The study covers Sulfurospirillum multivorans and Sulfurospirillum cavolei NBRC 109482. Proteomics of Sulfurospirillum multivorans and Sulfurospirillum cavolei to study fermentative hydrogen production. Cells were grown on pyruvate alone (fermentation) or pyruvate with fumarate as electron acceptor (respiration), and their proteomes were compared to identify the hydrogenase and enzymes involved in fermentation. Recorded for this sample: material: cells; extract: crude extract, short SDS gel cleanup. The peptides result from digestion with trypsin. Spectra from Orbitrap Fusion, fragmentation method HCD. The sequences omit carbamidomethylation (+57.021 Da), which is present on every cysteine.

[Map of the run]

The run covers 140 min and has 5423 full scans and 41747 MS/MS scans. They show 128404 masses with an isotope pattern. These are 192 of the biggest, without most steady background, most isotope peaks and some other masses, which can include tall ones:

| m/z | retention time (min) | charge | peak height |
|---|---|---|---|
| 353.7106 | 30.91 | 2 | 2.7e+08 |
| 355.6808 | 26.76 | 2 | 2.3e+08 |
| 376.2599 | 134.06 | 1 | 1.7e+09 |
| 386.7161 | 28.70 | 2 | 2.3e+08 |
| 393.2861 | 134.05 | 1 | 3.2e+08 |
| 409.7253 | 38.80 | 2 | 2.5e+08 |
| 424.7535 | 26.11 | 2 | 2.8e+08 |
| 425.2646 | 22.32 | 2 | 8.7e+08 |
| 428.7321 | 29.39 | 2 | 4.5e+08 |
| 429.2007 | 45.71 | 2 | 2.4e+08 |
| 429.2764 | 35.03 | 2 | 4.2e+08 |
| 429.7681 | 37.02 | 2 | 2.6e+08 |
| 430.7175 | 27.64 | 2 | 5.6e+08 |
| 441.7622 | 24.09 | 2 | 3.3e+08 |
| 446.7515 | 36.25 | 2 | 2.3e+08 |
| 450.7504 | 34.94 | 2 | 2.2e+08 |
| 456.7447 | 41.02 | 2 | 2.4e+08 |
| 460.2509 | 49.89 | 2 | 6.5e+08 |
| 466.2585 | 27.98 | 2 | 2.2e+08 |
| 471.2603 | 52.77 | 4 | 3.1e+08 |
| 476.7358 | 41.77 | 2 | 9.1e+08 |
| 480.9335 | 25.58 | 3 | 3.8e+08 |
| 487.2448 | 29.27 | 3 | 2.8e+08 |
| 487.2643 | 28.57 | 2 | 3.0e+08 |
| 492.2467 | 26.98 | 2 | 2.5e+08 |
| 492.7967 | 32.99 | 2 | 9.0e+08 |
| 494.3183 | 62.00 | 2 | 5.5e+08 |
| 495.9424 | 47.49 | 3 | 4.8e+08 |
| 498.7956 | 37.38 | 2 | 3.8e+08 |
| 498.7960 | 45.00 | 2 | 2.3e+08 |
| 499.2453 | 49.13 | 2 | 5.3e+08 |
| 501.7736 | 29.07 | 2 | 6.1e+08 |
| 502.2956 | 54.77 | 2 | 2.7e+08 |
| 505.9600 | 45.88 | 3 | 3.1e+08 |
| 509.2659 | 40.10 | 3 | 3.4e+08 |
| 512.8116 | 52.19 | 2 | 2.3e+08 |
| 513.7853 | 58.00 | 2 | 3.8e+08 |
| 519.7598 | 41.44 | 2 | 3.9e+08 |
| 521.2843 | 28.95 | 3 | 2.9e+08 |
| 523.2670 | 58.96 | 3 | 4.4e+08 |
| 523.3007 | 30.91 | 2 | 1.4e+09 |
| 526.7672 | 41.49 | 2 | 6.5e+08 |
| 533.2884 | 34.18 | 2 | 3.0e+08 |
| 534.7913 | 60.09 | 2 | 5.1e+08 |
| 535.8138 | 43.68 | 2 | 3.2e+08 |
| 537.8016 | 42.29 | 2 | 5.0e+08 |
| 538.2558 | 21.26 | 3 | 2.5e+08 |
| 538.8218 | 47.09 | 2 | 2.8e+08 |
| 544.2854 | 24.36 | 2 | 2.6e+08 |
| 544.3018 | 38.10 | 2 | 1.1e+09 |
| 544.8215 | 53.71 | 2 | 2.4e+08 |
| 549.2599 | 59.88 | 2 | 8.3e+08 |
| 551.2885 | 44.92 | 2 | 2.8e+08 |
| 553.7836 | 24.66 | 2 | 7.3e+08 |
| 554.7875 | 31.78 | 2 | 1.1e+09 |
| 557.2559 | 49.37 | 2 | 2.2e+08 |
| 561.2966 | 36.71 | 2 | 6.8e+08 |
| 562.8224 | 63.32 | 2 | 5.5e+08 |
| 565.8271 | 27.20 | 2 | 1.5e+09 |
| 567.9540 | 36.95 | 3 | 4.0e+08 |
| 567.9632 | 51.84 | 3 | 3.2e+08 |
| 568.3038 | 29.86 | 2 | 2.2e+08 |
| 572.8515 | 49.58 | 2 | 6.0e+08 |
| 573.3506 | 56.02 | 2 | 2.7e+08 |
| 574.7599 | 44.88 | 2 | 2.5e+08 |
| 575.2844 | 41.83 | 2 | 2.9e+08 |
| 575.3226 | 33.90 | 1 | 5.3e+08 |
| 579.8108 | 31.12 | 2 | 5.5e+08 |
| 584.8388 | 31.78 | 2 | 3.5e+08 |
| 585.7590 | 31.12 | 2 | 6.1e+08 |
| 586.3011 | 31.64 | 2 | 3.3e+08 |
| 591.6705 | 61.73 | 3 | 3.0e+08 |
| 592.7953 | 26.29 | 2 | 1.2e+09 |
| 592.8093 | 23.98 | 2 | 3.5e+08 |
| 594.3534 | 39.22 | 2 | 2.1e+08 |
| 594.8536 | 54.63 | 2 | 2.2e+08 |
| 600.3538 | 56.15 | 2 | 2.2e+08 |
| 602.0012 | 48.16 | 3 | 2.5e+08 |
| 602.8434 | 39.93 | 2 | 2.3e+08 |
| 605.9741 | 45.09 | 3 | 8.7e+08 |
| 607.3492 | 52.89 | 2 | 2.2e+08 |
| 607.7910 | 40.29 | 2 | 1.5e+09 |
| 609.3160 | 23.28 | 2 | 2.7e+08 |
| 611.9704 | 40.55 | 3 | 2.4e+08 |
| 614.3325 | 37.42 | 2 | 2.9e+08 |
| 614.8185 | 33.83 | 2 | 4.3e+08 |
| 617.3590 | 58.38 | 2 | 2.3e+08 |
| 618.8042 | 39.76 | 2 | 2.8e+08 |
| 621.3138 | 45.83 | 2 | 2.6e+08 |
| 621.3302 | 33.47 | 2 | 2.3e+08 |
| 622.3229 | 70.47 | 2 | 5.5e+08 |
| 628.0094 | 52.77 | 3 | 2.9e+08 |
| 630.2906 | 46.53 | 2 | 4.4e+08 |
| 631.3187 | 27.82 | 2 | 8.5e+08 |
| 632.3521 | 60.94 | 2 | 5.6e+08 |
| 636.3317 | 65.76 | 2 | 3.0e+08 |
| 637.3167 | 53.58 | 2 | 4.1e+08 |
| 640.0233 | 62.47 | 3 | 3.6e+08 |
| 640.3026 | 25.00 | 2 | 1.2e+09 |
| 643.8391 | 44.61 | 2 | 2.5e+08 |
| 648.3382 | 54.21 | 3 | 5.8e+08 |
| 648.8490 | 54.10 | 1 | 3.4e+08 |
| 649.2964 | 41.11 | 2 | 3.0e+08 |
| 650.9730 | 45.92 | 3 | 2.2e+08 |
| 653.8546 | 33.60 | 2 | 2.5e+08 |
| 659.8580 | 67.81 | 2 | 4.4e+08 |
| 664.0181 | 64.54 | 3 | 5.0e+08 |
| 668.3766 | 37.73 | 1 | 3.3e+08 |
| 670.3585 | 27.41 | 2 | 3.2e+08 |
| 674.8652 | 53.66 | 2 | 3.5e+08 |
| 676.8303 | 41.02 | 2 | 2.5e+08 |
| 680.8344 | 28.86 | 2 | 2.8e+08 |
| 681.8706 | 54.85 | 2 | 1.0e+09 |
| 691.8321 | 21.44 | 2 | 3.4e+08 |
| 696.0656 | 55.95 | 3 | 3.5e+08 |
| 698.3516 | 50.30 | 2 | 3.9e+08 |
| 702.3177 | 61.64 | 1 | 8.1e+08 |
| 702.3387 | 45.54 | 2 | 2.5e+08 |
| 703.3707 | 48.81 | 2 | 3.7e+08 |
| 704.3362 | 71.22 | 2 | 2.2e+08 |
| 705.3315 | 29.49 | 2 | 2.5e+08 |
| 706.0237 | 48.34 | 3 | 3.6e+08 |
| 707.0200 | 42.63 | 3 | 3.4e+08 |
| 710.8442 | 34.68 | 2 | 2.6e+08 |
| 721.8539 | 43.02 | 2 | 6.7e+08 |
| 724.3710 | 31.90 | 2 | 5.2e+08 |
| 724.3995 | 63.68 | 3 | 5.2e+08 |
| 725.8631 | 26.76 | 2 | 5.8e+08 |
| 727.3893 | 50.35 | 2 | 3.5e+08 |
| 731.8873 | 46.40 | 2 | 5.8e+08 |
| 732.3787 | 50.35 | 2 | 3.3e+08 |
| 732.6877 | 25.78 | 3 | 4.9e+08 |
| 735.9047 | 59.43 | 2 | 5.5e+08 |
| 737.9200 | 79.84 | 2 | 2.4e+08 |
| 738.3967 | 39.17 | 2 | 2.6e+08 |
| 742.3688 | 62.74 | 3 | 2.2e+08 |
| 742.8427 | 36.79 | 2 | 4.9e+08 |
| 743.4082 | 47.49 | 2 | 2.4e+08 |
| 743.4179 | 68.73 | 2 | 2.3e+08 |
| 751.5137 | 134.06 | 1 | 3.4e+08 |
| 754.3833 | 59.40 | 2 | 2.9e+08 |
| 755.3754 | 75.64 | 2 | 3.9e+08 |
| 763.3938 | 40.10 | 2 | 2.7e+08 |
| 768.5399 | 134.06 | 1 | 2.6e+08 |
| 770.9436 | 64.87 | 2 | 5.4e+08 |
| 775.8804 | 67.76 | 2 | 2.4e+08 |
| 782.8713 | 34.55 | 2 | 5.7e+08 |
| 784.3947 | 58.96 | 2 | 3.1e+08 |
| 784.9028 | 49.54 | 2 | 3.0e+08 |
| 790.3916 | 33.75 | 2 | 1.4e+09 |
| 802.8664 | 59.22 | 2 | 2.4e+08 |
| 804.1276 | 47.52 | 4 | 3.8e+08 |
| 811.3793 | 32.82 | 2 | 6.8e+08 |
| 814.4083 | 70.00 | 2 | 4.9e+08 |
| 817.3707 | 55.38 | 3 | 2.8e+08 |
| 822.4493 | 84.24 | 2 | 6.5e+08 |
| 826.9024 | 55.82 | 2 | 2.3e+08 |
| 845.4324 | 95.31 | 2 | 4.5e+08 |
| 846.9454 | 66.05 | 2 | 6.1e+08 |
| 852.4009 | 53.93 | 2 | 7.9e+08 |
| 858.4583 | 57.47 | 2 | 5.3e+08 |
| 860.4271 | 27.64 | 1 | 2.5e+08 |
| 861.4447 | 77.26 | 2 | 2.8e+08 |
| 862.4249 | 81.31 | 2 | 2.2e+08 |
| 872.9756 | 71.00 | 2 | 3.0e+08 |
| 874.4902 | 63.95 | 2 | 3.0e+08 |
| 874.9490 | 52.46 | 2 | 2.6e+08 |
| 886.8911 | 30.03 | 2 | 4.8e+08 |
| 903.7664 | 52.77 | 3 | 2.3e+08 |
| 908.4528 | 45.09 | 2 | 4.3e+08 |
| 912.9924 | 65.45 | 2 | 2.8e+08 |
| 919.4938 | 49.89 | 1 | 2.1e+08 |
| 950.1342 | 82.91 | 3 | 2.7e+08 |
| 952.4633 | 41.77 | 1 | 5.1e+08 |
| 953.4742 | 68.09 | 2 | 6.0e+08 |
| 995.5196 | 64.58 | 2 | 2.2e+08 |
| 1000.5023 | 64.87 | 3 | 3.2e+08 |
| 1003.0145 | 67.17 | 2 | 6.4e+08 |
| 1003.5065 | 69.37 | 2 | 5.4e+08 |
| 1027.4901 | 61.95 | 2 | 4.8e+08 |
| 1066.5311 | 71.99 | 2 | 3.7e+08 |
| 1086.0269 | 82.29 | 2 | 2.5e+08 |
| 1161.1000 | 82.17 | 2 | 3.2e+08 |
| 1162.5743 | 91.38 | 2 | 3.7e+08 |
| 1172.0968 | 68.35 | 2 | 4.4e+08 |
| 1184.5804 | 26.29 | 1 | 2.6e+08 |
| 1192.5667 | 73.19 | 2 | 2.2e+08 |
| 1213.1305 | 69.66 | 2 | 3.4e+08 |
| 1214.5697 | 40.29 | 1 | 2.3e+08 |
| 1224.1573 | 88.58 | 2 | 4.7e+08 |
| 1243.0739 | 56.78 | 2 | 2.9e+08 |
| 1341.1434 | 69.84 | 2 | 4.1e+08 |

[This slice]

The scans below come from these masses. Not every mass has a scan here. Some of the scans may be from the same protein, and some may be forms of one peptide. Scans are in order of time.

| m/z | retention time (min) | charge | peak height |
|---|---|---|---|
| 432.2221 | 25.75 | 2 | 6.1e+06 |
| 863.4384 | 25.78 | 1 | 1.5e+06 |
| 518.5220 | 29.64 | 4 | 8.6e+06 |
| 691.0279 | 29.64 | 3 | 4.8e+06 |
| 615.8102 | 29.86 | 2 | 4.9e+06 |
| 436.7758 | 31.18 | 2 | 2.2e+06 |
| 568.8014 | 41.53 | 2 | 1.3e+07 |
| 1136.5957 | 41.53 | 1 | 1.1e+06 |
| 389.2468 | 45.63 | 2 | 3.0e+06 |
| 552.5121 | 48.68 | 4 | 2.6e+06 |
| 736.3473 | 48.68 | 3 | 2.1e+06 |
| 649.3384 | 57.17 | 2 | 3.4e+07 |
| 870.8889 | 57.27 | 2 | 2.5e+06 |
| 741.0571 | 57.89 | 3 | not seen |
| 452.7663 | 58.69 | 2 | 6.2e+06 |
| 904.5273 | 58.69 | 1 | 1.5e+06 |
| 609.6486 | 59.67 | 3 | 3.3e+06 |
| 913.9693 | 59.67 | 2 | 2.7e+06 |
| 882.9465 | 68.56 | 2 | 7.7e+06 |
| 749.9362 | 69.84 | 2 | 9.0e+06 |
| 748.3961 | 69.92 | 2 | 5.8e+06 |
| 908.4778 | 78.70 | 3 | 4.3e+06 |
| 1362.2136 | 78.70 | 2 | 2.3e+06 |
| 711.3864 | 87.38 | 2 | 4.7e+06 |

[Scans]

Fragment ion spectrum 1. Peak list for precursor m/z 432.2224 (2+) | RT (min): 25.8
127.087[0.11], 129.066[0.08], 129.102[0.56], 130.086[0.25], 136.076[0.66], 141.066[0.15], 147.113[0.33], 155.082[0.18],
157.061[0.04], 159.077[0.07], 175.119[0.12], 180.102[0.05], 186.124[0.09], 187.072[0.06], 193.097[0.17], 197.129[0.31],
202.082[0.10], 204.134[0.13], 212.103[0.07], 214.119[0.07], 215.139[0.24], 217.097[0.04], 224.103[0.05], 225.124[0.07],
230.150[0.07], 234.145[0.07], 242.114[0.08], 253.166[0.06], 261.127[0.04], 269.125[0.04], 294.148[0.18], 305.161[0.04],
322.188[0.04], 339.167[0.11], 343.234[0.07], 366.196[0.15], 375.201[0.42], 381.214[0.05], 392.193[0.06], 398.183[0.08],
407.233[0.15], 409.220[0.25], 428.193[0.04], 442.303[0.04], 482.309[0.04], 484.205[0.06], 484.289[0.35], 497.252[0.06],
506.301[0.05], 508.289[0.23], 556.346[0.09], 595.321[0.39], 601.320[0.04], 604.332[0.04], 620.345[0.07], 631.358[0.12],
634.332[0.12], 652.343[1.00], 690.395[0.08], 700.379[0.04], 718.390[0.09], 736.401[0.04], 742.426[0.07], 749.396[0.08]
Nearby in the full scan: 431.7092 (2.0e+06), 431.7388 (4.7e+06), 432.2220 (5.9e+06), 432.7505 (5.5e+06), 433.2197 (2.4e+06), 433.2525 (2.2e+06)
Sequences that fit:
1. GGPGSVSFR (confidence 0.99)
Protein: GTPase Obg (obg, A0AA86AJM4)
Peak assignments: 175.119: y(1), 322.188: y(2), 409.220: y(3), 508.289: y(4), 595.321: y(5), 652.343: y(6), 749.396: y(7), 375.201: y(7)++, 212.103: b(3), 269.125: b(4), 305.161: y(2)-NH3, 392.193: y(3)-NH3, 634.332: y(6)-H2O, 366.196: y(7)-H2O++, 224.103: int PGS-H2O, 242.114: int PGS
Probably co-isolated: LRVDFSK/2 at m/z 432.75, with 147.113: y(1), 234.145: y(2), 381.214: y(3), 484.289: b(4), 631.358: b(5), 718.390: b(6)

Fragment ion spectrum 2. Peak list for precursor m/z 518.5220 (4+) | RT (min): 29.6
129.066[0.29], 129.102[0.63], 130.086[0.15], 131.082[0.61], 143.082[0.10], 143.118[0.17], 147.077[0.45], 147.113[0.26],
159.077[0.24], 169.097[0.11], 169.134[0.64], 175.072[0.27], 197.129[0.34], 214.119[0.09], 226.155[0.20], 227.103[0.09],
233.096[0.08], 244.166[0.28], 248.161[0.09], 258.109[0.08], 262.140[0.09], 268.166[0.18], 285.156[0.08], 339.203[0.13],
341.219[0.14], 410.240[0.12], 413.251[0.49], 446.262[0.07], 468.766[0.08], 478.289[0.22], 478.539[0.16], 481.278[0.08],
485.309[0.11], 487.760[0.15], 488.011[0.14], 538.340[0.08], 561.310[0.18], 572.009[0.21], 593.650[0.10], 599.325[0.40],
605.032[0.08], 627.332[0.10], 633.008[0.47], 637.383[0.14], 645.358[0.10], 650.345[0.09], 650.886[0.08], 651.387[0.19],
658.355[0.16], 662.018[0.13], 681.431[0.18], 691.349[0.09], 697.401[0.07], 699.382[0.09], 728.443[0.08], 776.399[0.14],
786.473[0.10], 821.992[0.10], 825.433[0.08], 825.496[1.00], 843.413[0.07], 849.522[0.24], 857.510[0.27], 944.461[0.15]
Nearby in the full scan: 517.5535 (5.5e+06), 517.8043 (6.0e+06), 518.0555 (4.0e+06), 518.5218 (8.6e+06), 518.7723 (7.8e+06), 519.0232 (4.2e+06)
Sequences that fit:
1. SSTNQRPEFAQPGRPGLTK (confidence 0.99)
Protein: GTPase Obg (obg, A0AA86AJM4)
Peak assignments: 147.113: y(1), 248.161: y(2), 728.443: y(7), 825.496: y(8), 413.251: y(8)++, 699.382: y(13)++, 561.310: y(15)+++, 599.325: y(16)+++, 633.008: y(17)+++, 662.018: y(18)+++, 175.072: b(2), 129.102: y(1)-H2O, 130.086: y(1)-NH3, 468.766: y(9)-NH3++, 258.109: b(3)-H2O, 147.077: a(2), 268.166: int PGL

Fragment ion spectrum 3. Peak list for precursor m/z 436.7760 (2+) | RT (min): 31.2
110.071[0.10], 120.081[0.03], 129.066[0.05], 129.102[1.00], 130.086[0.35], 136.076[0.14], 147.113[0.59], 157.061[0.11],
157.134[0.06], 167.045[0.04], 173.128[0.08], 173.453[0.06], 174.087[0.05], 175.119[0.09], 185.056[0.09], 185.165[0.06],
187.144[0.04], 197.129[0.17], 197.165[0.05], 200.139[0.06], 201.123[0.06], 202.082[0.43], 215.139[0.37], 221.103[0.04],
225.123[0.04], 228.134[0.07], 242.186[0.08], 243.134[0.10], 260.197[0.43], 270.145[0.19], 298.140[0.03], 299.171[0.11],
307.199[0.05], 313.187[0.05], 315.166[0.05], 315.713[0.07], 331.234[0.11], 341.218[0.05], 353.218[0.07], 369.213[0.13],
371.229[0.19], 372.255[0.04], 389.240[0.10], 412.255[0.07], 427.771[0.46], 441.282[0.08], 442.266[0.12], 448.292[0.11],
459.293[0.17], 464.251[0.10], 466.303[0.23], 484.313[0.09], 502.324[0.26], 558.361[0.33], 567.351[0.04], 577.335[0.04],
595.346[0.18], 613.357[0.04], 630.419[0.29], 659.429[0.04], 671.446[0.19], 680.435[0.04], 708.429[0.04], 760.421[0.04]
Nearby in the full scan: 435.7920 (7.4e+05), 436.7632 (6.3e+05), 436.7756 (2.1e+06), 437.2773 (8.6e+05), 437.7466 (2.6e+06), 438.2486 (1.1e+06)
Sequences that fit:
1. EIKLELK (confidence 0.99)
Protein: GTPase Obg (obg, A0AA86AJM4)
Peak assignments: 147.113: y(1), 260.197: y(2), 389.240: y(3), 502.324: y(4), 630.419: y(5), 315.713: y(5)++, 372.255: y(6)++, 243.134: b(2), 371.229: b(3), 484.313: b(4), 613.357: b(5), 129.102: y(1)-H2O, 130.086: y(1)-NH3, 242.186: y(2)-H2O, 307.199: y(5)-NH3++, 225.123: b(2)-H2O, 353.218: b(3)-H2O, 466.303: b(4)-H2O, 595.346: b(5)-H2O, 708.429: b(6)-H2O, 215.139: a(2), 427.771: parent-H2O++
Probably co-isolated: SNIVQALK/2 at m/z 436.76, with 202.082: b(2), 315.166: b(3), 331.234: y(3), 459.293: y(4), 558.361: y(5), 671.446: y(6)

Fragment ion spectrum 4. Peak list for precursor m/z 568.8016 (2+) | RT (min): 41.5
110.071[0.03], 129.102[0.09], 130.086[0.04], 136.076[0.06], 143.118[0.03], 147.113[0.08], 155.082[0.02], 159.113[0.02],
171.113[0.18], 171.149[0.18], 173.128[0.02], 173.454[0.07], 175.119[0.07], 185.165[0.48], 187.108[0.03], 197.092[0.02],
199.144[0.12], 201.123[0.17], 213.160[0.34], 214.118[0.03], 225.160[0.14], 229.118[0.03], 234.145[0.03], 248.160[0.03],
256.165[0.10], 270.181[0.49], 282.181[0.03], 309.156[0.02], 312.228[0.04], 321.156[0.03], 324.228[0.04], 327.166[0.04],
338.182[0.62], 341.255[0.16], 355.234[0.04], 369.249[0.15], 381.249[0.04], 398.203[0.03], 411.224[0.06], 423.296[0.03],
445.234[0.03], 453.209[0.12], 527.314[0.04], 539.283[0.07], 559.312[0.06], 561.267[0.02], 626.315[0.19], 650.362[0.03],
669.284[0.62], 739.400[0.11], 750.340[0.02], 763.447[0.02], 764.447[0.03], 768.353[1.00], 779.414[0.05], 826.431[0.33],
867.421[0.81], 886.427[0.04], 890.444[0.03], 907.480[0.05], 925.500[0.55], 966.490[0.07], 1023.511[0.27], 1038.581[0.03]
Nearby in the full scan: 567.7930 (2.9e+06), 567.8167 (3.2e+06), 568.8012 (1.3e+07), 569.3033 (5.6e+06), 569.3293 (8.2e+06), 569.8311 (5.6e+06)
Sequences that fit:
1. LGVVVTDDYR (confidence 0.99)
Protein: GTPase Obg (obg, A0AA86AJM4)
Peak assignments: 175.119: y(1), 338.182: y(2), 453.209: y(3), 669.284: y(5), 768.353: y(6), 867.421: y(7), 966.490: y(8), 1023.511: y(9), 171.113: b(2), 270.181: b(3), 369.249: b(4), 321.156: y(2)-NH3, 750.340: y(6)-H2O, 143.118: a(2), 341.255: a(4), 171.149: int VV-CO, 173.128: int VT-CO, 199.144: int VV, 201.123: int VT, 256.165: int GVV, 355.234: int GVVV, 136.076: Imm-Y
Probably co-isolated: VIVSISGAYTK/2 at m/z 569.33, with 147.113: y(1), 213.160: b(2), 248.160: y(2), 312.228: b(3), 411.224: y(3), 539.283: y(5), 626.315: y(6), 739.400: y(7), 826.431: y(8), 925.500: y(9), 1038.581: y(10)

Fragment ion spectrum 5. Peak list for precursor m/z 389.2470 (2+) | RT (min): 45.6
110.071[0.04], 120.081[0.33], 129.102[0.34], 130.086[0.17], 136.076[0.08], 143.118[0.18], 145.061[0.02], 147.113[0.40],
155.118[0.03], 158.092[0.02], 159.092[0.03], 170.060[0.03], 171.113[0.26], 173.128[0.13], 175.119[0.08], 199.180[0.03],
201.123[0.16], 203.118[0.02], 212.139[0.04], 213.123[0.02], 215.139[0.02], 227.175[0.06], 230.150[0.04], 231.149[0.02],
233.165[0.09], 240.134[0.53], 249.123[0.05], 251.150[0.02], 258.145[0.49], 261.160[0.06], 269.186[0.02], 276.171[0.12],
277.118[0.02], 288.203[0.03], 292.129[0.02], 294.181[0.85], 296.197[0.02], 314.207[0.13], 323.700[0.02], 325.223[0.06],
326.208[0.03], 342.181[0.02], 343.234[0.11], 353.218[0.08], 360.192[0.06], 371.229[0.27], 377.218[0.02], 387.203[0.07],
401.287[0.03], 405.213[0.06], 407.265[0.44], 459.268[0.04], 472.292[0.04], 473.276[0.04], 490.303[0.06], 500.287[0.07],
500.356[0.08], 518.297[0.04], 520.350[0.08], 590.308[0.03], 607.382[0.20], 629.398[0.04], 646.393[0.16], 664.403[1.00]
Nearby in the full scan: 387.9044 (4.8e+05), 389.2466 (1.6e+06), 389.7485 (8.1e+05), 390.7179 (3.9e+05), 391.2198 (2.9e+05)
Sequences that fit:
1. LGSILFK (confidence 0.99)
Protein: Pyridoxal phosphate homeostasis protein (SMUL_1466, A0AA86AL73)
Peak assignments: 147.113: y(1), 294.181: y(2), 407.265: y(3), 520.350: y(4), 607.382: y(5), 664.403: y(6), 171.113: b(2), 258.145: b(3), 371.229: b(4), 129.102: y(1)-H2O, 130.086: y(1)-NH3, 276.171: y(2)-H2O, 646.393: y(6)-H2O, 323.700: y(6)-H2O++, 240.134: b(3)-H2O, 353.218: b(4)-H2O, 143.118: a(2), 230.150: a(3), 343.234: a(4), 145.061: int GS, 173.128: int SI-CO, 199.180: int IL-CO, 201.123: int SI, 227.175: int IL, 233.165: int LF-CO, 261.160: int LF, 296.197: int SIL-H2O, 314.207: int SIL, 120.081: Imm-F

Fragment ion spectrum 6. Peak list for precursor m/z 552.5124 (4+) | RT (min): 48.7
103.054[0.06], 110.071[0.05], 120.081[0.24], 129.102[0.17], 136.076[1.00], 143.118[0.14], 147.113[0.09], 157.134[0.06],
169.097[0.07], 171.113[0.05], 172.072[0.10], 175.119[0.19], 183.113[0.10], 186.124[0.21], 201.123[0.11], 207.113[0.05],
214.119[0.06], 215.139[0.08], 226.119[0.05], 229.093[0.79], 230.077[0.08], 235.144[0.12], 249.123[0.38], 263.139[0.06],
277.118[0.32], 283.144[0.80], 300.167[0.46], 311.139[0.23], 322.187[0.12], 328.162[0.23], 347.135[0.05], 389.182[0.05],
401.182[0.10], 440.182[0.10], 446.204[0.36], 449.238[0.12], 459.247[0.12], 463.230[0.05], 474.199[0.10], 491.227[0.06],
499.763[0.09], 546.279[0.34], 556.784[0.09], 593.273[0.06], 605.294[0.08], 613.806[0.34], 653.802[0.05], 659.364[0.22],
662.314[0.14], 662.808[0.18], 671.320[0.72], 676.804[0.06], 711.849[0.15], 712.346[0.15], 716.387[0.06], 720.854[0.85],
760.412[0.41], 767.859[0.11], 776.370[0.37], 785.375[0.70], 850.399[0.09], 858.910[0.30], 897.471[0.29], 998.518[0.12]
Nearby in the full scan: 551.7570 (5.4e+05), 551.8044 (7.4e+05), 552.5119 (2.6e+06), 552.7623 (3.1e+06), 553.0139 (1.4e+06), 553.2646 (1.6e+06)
Sequences that fit:
1. GGNVYFEVDNNTHTLSHFR (confidence 0.99)
Protein: GTPase Obg (obg, A0AA86AJM4)
Peak assignments: 175.119: y(1), 322.187: y(2), 459.247: y(3), 546.279: y(4), 659.364: y(5), 760.412: y(6), 897.471: y(7), 449.238: y(7)++, 998.518: y(8), 499.763: y(8)++, 556.784: y(9)++, 613.806: y(10)++, 671.320: y(11)++, 720.854: y(12)++, 785.375: y(13)++, 858.910: y(14)++, 229.093: b(3), 328.162: b(4), 491.227: b(5), 605.294: y(10)-NH3++, 662.314: y(11)-H2O++, 662.808: y(11)-NH3++, 711.849: y(12)-H2O++, 712.346: y(12)-NH3++, 776.370: y(13)-H2O++, 850.399: y(14)-NH3++, 311.139: b(4)-NH3, 474.199: b(5)-NH3, 300.167: a(4), 463.230: a(5), 172.072: int GN, 183.113: int LS-H2O, 186.124: int NV-CO, 201.123: int LS, 214.119: int NV, 215.139: int TL, 230.077: int DN, 235.144: int VY-CO, 249.123: int FE-CO, 263.139: int VY, 277.118: int FE, 440.182: int YFE, 110.071: Imm-H, 120.081: Imm-F, 136.076: Imm-Y

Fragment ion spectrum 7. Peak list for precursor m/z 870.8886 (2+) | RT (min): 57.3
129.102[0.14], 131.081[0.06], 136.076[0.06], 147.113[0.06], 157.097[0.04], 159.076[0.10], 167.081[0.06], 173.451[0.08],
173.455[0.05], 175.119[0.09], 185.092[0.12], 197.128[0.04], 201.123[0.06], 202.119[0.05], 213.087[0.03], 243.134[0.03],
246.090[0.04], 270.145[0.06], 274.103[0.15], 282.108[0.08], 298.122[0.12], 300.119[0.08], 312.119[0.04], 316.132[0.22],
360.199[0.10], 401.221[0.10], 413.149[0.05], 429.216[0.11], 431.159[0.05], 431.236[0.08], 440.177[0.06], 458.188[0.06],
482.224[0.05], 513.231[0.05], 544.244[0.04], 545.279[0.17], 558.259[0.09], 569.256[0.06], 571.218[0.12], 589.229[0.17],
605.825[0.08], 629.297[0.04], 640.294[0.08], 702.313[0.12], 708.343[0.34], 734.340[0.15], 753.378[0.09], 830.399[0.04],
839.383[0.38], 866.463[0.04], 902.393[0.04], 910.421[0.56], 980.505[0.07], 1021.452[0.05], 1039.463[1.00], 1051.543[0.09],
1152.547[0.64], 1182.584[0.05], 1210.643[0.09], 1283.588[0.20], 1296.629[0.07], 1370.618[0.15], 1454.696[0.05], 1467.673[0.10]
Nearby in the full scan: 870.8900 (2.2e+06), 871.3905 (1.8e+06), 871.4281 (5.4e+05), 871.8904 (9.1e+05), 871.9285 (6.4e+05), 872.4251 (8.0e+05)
Sequences that fit:
1. SADPSMIEAMYNAGQR (confidence 0.99)
Protein: Pyridoxal phosphate homeostasis protein (SMUL_1466, A0AA86AL73)
Peak assignments: 175.119: y(1), 360.199: y(3), 431.236: y(4), 545.279: y(5), 708.343: y(6), 839.383: y(7), 910.421: y(8), 1039.463: y(9), 1152.547: y(10), 1283.588: y(11), 1370.618: y(12), 1467.673: y(13), 734.340: y(13)++, 159.076: b(2), 274.103: b(3), 458.188: b(5), 589.229: b(6), 702.313: b(7), 902.393: b(9), 1021.452: y(9)-H2O, 440.177: b(5)-H2O, 571.218: b(6)-H2O, 131.081: a(2), 157.097: int PS-CO, 167.081: int PS-H2O, 185.092: int PS, 213.087: int DP, 243.134: int IE, 282.108: int DPS-H2O, 298.122: int PSM-H2O, 300.119: int DPS, 316.132: int PSM, 429.216: int PSMI, 431.159: int DPSM, 558.259: int PSMIE, 629.297: int PSMIEA, 136.076: Imm-Y

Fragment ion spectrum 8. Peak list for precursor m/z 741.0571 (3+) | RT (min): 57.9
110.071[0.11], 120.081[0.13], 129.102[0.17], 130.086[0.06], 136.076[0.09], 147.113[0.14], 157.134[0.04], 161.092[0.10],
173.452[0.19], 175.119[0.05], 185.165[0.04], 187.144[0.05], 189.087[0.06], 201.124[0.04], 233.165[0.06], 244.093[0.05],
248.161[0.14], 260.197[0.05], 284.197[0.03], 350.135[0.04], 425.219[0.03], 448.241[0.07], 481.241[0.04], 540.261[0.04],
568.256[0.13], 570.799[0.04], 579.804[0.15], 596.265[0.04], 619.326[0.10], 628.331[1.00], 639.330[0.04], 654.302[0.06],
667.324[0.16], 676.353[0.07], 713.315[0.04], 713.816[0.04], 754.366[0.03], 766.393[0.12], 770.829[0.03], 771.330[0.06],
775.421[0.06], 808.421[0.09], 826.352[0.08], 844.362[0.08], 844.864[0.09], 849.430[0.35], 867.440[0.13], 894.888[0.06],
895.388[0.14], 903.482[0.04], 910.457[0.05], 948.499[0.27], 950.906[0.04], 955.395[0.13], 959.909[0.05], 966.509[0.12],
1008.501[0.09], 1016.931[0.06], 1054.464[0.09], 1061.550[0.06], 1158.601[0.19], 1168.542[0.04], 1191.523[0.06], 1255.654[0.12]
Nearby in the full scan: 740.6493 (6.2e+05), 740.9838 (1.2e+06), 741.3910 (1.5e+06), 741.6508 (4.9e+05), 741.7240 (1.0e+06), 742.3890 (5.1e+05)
Sequences that fit:
1. MGEHLVVTVPPGTQVLDAETK (confidence 0.99)
Protein: GTPase Obg (obg, A0AA86AJM4)
Peak assignments: 147.113: y(1), 248.161: y(2), 448.241: y(4), 676.353: y(6), 775.421: y(7), 903.482: y(8), 1061.550: y(10), 1158.601: y(11), 579.804: y(11)++, 1255.654: y(12), 628.331: y(12)++, 568.256: b(5), 667.324: b(6), 766.393: b(7), 867.440: b(8), 966.509: b(9), 129.102: y(1)-H2O, 130.086: y(1)-NH3, 570.799: y(11)-H2O++, 619.326: y(12)-H2O++, 849.430: b(8)-H2O, 425.219: b(8)-H2O++, 948.499: b(9)-H2O, 540.261: a(5), 639.330: a(6), 201.124: int VT, 481.241: int PPGTQ, 110.071: Imm-H

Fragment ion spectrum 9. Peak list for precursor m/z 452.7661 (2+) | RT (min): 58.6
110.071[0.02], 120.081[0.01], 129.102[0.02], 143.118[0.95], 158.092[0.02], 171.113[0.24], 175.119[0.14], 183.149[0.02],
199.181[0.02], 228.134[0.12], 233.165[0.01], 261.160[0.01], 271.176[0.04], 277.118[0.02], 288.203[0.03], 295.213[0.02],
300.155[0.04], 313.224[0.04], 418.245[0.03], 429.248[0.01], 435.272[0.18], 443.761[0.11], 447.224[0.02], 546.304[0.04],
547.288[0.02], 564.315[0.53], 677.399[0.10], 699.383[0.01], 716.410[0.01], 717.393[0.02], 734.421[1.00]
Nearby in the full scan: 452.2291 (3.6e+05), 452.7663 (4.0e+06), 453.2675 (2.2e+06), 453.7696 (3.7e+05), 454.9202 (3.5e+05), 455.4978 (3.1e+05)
Sequences that fit:
1. GLGIEFLR (confidence 0.99)
Protein: GTPase Obg (obg, A0AA86AJM4)
Peak assignments: 175.119: y(1), 288.203: y(2), 435.272: y(3), 564.315: y(4), 677.399: y(5), 734.421: y(6), 171.113: b(2), 228.134: b(3), 158.092: y(1)-NH3, 271.176: y(2)-NH3, 418.245: y(3)-NH3, 546.304: y(4)-H2O, 547.288: y(4)-NH3, 716.410: y(6)-H2O, 717.393: y(6)-NH3, 143.118: a(2), 443.761: parent-H2O++, 233.165: int FL-CO, 261.160: int FL, 277.118: int EF, 300.155: int GIE, 447.224: int GIEF, 120.081: Imm-F

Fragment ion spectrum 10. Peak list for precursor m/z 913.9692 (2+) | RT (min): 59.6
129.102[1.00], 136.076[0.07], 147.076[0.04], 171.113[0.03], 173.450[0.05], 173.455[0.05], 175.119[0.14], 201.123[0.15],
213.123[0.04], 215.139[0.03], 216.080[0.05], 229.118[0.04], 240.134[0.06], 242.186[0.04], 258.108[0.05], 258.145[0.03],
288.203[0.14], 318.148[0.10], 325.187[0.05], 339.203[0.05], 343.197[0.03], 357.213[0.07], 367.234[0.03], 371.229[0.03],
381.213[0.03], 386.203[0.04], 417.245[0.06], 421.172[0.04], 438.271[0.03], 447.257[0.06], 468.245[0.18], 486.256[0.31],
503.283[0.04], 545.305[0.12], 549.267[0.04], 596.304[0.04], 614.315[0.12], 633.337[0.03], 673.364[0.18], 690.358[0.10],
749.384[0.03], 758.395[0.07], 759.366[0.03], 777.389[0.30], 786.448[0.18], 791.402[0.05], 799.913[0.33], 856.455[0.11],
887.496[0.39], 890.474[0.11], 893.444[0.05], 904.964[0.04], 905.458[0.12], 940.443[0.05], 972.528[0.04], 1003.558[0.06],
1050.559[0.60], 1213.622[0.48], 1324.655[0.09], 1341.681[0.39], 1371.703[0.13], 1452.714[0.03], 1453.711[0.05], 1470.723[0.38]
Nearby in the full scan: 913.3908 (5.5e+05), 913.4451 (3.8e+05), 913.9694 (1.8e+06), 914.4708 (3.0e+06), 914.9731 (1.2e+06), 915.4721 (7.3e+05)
Sequences that fit:
1. DLKEQYYTLQQELR (confidence 0.99)
Protein: GTPase Obg (obg, A0AA86AJM4)
Peak assignments: 175.119: y(1), 288.203: y(2), 417.245: y(3), 545.305: y(4), 673.364: y(5), 786.448: y(6), 887.496: y(7), 1050.559: y(8), 1213.622: y(9), 1341.681: y(10), 1470.723: y(11), 799.913: y(12)++, 856.455: y(13)++, 229.118: b(2), 357.213: b(3), 486.256: b(4), 614.315: b(5), 940.443: b(7), 1324.655: y(10)-NH3, 1452.714: y(11)-H2O, 791.402: y(12)-NH3++, 339.203: b(3)-H2O, 468.245: b(4)-H2O, 596.304: b(5)-H2O, 759.366: b(6)-H2O, 201.123: a(2), 904.964: parent-H2O++, 905.458: parent-NH3++, 215.139: int TL, 240.134: int KE-H2O, 242.186: int LK, 258.108: int EQ, 258.145: int KE, 325.187: int TLQ-H2O, 343.197: int TLQ, 371.229: int LKE, 386.203: int KEQ, 421.172: int EQY, 549.267: int KEQY, 136.076: Imm-Y, 1453.711: y(11)-H2O 13C

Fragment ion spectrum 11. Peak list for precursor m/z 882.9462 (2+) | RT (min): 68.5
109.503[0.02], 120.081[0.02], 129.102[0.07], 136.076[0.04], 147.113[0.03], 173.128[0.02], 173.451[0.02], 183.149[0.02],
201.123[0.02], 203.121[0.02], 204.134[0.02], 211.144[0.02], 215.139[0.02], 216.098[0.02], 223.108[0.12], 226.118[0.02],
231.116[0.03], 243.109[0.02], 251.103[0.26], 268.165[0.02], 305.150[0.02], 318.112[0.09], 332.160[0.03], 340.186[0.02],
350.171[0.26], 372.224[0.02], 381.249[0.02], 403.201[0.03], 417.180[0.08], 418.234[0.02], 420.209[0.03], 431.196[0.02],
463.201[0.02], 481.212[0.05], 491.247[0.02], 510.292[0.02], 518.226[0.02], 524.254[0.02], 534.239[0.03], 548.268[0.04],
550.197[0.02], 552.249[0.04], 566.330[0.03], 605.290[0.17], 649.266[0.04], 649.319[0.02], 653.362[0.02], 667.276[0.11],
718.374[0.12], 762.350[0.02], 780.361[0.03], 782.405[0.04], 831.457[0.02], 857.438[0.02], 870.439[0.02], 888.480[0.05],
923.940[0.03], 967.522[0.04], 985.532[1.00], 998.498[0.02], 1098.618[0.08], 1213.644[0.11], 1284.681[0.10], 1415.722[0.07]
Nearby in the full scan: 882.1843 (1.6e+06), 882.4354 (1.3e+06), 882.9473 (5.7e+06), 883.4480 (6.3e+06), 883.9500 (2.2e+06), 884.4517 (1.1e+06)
Sequences that fit:
1. SYVMADIPGIIGGASEGK (confidence 0.99)
Protein: GTPase Obg (obg, A0AA86AJM4)
Peak assignments: 147.113: y(1), 204.134: y(2), 420.209: y(4), 491.247: y(5), 548.268: y(6), 605.290: y(7), 718.374: y(8), 831.457: y(9), 888.480: y(10), 985.532: y(11), 1098.618: y(12), 1213.644: y(13), 1284.681: y(14), 1415.722: y(15), 251.103: b(2), 350.171: b(3), 481.212: b(4), 552.249: b(5), 667.276: b(6), 780.361: b(7), 129.102: y(1)-H2O, 967.522: y(11)-H2O, 332.160: b(3)-H2O, 463.201: b(4)-H2O, 534.239: b(5)-H2O, 649.266: b(6)-H2O, 762.350: b(7)-H2O, 223.108: a(2), 524.254: a(5), 183.149: int IP-CO, 203.121: int VM-CO, 211.144: int IP, 216.098: int GAS, 231.116: int VM, 268.165: int IPG, 318.112: int MAD, 381.249: int IPGI, 417.180: int VMAD, 431.196: int MADI, 136.076: Imm-Y

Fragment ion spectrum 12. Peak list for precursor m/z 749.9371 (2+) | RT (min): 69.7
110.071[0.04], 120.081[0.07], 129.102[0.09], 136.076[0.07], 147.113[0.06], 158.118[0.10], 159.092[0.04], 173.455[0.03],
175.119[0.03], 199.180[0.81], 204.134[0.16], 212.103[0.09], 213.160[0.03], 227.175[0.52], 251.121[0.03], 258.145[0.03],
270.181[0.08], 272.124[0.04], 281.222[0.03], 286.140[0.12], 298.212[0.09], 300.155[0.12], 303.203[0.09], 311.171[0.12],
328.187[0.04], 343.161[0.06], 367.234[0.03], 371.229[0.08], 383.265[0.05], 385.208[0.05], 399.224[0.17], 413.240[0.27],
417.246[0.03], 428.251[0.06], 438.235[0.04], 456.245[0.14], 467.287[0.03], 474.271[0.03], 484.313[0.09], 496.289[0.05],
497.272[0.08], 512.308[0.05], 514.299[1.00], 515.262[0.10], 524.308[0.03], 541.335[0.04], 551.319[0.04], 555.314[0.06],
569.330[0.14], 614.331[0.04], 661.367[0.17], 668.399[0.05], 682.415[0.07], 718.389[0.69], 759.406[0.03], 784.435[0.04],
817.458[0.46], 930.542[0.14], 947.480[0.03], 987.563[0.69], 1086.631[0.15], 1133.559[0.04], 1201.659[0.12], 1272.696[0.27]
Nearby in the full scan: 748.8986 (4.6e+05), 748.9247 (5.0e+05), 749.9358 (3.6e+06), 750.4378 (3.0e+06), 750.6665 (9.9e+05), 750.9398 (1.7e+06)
Sequences that fit:
1. LIADVGLVGFPNVGK (confidence 0.99)
Protein: GTPase Obg (obg, A0AA86AJM4)
Peak assignments: 147.113: y(1), 204.134: y(2), 303.203: y(3), 417.246: y(4), 514.299: y(5), 661.367: y(6), 718.389: y(7), 817.458: y(8), 930.542: y(9), 987.563: y(10), 1086.631: y(11), 1201.659: y(12), 1272.696: y(13), 227.175: b(2), 298.212: b(3), 413.240: b(4), 512.308: b(5), 569.330: b(6), 682.415: b(7), 129.102: y(1)-H2O, 497.272: y(5)-NH3, 551.319: b(6)-H2O, 199.180: a(2), 484.313: a(5), 541.335: a(6), 212.103: int PN, 213.160: int LV, 270.181: int VGL, 272.124: int DVG, 286.140: int ADV, 300.155: int IAD, 311.171: int PNV, 343.161: int ADVG, 385.208: int DVGL, 399.224: int IADV, 120.081: Imm-F

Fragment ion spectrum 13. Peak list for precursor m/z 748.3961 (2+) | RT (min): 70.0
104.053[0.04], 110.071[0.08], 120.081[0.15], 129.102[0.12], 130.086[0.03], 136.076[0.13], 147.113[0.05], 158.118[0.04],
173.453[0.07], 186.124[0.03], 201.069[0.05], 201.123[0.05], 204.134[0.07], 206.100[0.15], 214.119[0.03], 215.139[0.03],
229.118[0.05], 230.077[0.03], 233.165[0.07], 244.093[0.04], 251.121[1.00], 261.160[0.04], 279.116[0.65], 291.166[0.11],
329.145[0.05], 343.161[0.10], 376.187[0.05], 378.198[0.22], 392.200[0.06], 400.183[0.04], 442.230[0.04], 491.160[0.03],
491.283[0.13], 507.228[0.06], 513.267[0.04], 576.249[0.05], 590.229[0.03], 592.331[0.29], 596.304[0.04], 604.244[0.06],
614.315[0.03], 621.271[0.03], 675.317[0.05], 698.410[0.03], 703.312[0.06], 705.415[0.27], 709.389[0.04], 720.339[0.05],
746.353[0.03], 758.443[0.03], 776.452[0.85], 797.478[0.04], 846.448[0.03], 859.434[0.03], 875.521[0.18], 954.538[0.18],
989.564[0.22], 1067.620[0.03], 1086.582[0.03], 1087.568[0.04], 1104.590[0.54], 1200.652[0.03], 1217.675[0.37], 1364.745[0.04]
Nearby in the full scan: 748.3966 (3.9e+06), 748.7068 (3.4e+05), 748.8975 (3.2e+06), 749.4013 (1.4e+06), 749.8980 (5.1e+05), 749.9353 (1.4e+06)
Sequences that fit:
1. MFIDNVALTLSSGK (confidence 0.99)
Protein: GTPase Obg (obg, A0AA86AJM4)
Peak assignments: 147.113: y(1), 204.134: y(2), 291.166: y(3), 378.198: y(4), 491.283: y(5), 592.331: y(6), 705.415: y(7), 776.452: y(8), 875.521: y(9), 989.564: y(10), 1104.590: y(11), 1217.675: y(12), 1364.745: y(13), 279.116: b(2), 392.200: b(3), 507.228: b(4), 621.271: b(5), 720.339: b(6), 129.102: y(1)-H2O, 130.086: y(1)-NH3, 186.124: y(2)-H2O, 758.443: y(8)-H2O, 1086.582: y(11)-H2O, 1087.568: y(11)-NH3, 1200.652: y(12)-NH3, 604.244: b(5)-NH3, 703.312: b(6)-NH3, 251.121: a(2), 201.123: int LS, 214.119: int NV, 215.139: int LT, 229.118: int ID, 230.077: int DN, 233.165: int FI-CO, 261.160: int FI, 329.145: int DNV, 343.161: int IDN, 376.187: int FID, 400.183: int DNVA, 442.230: int IDNV, 104.053: Imm-M, 120.081: Imm-F

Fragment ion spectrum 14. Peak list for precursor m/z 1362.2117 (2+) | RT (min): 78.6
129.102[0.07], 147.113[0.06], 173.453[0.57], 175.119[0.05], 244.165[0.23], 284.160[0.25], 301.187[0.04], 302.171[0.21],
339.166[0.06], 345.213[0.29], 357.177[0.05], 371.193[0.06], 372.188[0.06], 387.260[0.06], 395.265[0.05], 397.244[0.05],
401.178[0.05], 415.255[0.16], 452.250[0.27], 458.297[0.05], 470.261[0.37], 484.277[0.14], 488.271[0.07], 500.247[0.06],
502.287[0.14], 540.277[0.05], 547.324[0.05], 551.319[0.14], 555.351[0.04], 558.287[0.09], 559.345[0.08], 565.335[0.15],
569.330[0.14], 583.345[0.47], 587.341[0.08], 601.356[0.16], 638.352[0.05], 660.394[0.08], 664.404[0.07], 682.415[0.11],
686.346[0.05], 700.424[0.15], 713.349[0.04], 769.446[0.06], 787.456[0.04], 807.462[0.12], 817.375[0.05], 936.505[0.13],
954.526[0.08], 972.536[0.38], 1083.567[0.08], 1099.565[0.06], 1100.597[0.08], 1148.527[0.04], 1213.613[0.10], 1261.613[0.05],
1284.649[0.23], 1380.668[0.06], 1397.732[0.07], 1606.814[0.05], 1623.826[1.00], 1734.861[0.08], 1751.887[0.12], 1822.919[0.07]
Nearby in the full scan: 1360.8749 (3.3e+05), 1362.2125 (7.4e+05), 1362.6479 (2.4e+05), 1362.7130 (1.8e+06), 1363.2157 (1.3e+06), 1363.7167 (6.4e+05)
Sequences that fit:
1. STLISVVSNAQPEIANYEFTTITPK (confidence 0.99)
Protein: GTPase Obg (obg, A0AA86AJM4)
Peak assignments: 147.113: y(1), 244.165: y(2), 345.213: y(3), 458.297: y(4), 559.345: y(5), 660.394: y(6), 807.462: y(7), 936.505: y(8), 1099.565: y(9), 1213.613: y(10), 1284.649: y(11), 1397.732: y(12), 1623.826: y(14), 1751.887: y(15), 1822.919: y(16), 302.171: b(3), 415.255: b(4), 502.287: b(5), 601.356: b(6), 700.424: b(7), 787.456: b(8), 972.536: b(10), 1100.597: b(11), 129.102: y(1)-H2O, 1734.861: y(15)-NH3, 284.160: b(3)-H2O, 397.244: b(4)-H2O, 484.277: b(5)-H2O, 583.345: b(6)-H2O, 682.415: b(7)-H2O, 769.446: b(8)-H2O, 954.526: b(10)-H2O, 1083.567: b(11)-NH3, 387.260: a(4), 372.188: int VSNA, 401.178: int SNAQ

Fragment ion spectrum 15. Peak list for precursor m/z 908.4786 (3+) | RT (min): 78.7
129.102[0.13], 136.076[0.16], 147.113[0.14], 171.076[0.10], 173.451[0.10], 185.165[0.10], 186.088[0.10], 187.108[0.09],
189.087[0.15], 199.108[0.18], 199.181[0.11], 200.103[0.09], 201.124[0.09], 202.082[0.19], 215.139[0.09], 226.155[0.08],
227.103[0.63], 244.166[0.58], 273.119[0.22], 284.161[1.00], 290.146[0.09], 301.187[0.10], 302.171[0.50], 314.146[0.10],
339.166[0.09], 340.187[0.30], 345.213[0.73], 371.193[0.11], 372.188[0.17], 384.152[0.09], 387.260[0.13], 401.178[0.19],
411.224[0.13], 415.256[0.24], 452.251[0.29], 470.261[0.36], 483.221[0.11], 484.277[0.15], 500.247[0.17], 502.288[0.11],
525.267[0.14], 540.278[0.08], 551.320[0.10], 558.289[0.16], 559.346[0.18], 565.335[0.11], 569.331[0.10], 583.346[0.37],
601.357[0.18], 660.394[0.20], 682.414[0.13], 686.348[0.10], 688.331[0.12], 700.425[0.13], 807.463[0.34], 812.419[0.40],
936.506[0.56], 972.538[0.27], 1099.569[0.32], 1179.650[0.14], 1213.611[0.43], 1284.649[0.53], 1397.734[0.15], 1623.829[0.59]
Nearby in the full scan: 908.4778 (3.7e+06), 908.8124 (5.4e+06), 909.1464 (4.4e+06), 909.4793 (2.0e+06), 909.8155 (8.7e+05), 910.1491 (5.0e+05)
The same neutral mass as scan 14, in a different charge state and at about the same time. Recurring here: that scan's y(6), y(7), y(8), y(9), y(10), y(11), y(12) and y(14).
Sequences that fit:
1. STLISVVSNAQPEIANYEFTTITPK (confidence 0.99)
Protein: GTPase Obg (obg, A0AA86AJM4)
Peak assignments: 147.113: y(1), 244.166: y(2), 345.213: y(3), 559.346: y(5), 660.394: y(6), 807.463: y(7), 936.506: y(8), 1099.569: y(9), 1213.611: y(10), 1284.649: y(11), 1397.734: y(12), 1623.829: y(14), 812.419: y(14)++, 189.087: b(2), 302.171: b(3), 415.256: b(4), 502.288: b(5), 601.357: b(6), 700.425: b(7), 972.538: b(10), 129.102: y(1)-H2O, 226.155: y(2)-H2O, 171.076: b(2)-H2O, 284.161: b(3)-H2O, 484.277: b(5)-H2O, 583.346: b(6)-H2O, 682.414: b(7)-H2O, 387.260: a(4), 186.088: int NA, 187.108: int SV, 199.108: int TP, 200.103: int AQ, 201.124: int IS, 202.082: int SN, 215.139: int TL, 227.103: int PE, 273.119: int SNA, 314.146: int NAQ, 340.187: int PEI, 372.188: int VSNA, 401.178: int SNAQ, 411.224: int PEIA, 525.267: int PEIAN, 688.331: int PEIANY, 136.076: Imm-Y

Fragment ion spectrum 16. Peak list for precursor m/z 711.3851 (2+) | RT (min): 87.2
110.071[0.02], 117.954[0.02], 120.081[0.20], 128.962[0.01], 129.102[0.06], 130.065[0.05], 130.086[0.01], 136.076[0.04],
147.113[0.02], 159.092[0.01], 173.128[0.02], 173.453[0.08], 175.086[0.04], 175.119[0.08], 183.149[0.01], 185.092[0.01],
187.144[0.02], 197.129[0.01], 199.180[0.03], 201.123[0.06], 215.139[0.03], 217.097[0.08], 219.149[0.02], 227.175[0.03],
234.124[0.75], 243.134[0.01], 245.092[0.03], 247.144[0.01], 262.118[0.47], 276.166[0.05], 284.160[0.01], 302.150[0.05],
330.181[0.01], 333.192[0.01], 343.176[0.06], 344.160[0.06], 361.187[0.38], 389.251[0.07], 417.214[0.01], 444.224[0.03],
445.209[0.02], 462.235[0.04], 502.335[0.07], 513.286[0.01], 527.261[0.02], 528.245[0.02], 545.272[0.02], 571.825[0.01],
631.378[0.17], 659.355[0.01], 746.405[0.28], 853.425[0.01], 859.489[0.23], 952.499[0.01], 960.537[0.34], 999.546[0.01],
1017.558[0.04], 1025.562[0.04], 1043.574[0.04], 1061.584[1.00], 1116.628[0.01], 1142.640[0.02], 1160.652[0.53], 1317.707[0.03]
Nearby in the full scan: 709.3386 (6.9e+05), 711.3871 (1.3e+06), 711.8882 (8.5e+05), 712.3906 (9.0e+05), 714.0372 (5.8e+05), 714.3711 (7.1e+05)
Sequences that fit:
1. NFVTTLDEILTR (confidence 0.99)
Protein: Pyridoxal phosphate homeostasis protein (SMUL_1466, A0AA86AL73)
Peak assignments: 175.119: y(1), 276.166: y(2), 389.251: y(3), 502.335: y(4), 631.378: y(5), 746.405: y(6), 859.489: y(7), 960.537: y(8), 1061.584: y(9), 1160.652: y(10), 262.118: b(2), 361.187: b(3), 462.235: b(4), 1043.574: y(9)-H2O, 1142.640: y(10)-H2O, 571.825: y(10)-H2O++, 245.092: b(2)-NH3, 343.176: b(3)-H2O, 344.160: b(3)-NH3, 444.224: b(4)-H2O, 445.209: b(4)-NH3, 545.272: b(5)-H2O, 234.124: a(2), 333.192: a(3), 173.128: int VT-CO, 187.144: int TL-CO, 197.129: int TL-H2O, 199.180: int IL-CO, 201.123: int VT, 215.139: int TL, 219.149: int FV-CO, 227.175: int IL, 243.134: int EI, 247.144: int FV, 120.081: Imm-F

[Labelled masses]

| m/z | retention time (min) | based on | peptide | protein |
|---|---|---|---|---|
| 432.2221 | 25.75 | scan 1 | GGPGSVSFR | obg |
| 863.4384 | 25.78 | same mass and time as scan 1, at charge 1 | GGPGSVSFR | obg |
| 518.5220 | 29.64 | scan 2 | SSTNQRPEFAQPGRPGLTK | obg |
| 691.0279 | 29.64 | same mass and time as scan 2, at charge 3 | SSTNQRPEFAQPGRPGLTK | obg |
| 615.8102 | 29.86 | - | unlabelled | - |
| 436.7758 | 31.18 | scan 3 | EIKLELK | obg |
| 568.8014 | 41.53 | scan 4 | LGVVVTDDYR | obg |
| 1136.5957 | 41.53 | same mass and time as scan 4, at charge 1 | LGVVVTDDYR | obg |
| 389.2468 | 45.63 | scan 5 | LGSILFK | Pyridoxal phosphate homeostasis protein (A0AA86AL73) |
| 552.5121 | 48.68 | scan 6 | GGNVYFEVDNNTHTLSHFR | obg |
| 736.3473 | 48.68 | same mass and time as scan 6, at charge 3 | GGNVYFEVDNNTHTLSHFR | obg |
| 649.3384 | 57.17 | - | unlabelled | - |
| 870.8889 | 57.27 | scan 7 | SADPSMIEAMYNAGQR | Pyridoxal phosphate homeostasis protein (A0AA86AL73) |
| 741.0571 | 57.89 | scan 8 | MGEHLVVTVPPGTQVLDAETK | obg |
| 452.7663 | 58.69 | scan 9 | GLGIEFLR | obg |
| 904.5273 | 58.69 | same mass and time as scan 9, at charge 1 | GLGIEFLR | obg |
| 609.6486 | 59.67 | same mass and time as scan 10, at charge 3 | DLKEQYYTLQQELR | obg |
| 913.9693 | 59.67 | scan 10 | DLKEQYYTLQQELR | obg |
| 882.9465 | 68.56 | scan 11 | SYVMADIPGIIGGASEGK | obg |
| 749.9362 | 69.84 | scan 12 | LIADVGLVGFPNVGK | obg |
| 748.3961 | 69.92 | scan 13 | MFIDNVALTLSSGK | obg |
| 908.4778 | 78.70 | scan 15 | STLISVVSNAQPEIANYEFTTITPK | obg |
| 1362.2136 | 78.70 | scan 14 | STLISVVSNAQPEIANYEFTTITPK | obg |
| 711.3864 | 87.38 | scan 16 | NFVTTLDEILTR | Pyridoxal phosphate homeostasis protein (A0AA86AL73) |

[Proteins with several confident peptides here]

- Scans 1, 2, 3, 4, 6, 8, 9, 10, 11, 12, 13, 14 and 15: 12 peptides of GTPase Obg (obg, A0AA86AJM4). These scans cover residues 1-23, 41-59, 81-101, 131-232 and 251-264 of its 368 residues.
- Scans 5, 7 and 16: 3 peptides of Pyridoxal phosphate homeostasis protein (SMUL_1466, A0AA86AL73). These scans cover residues 5-16, 38-53 and 219-225 of its 225 residues.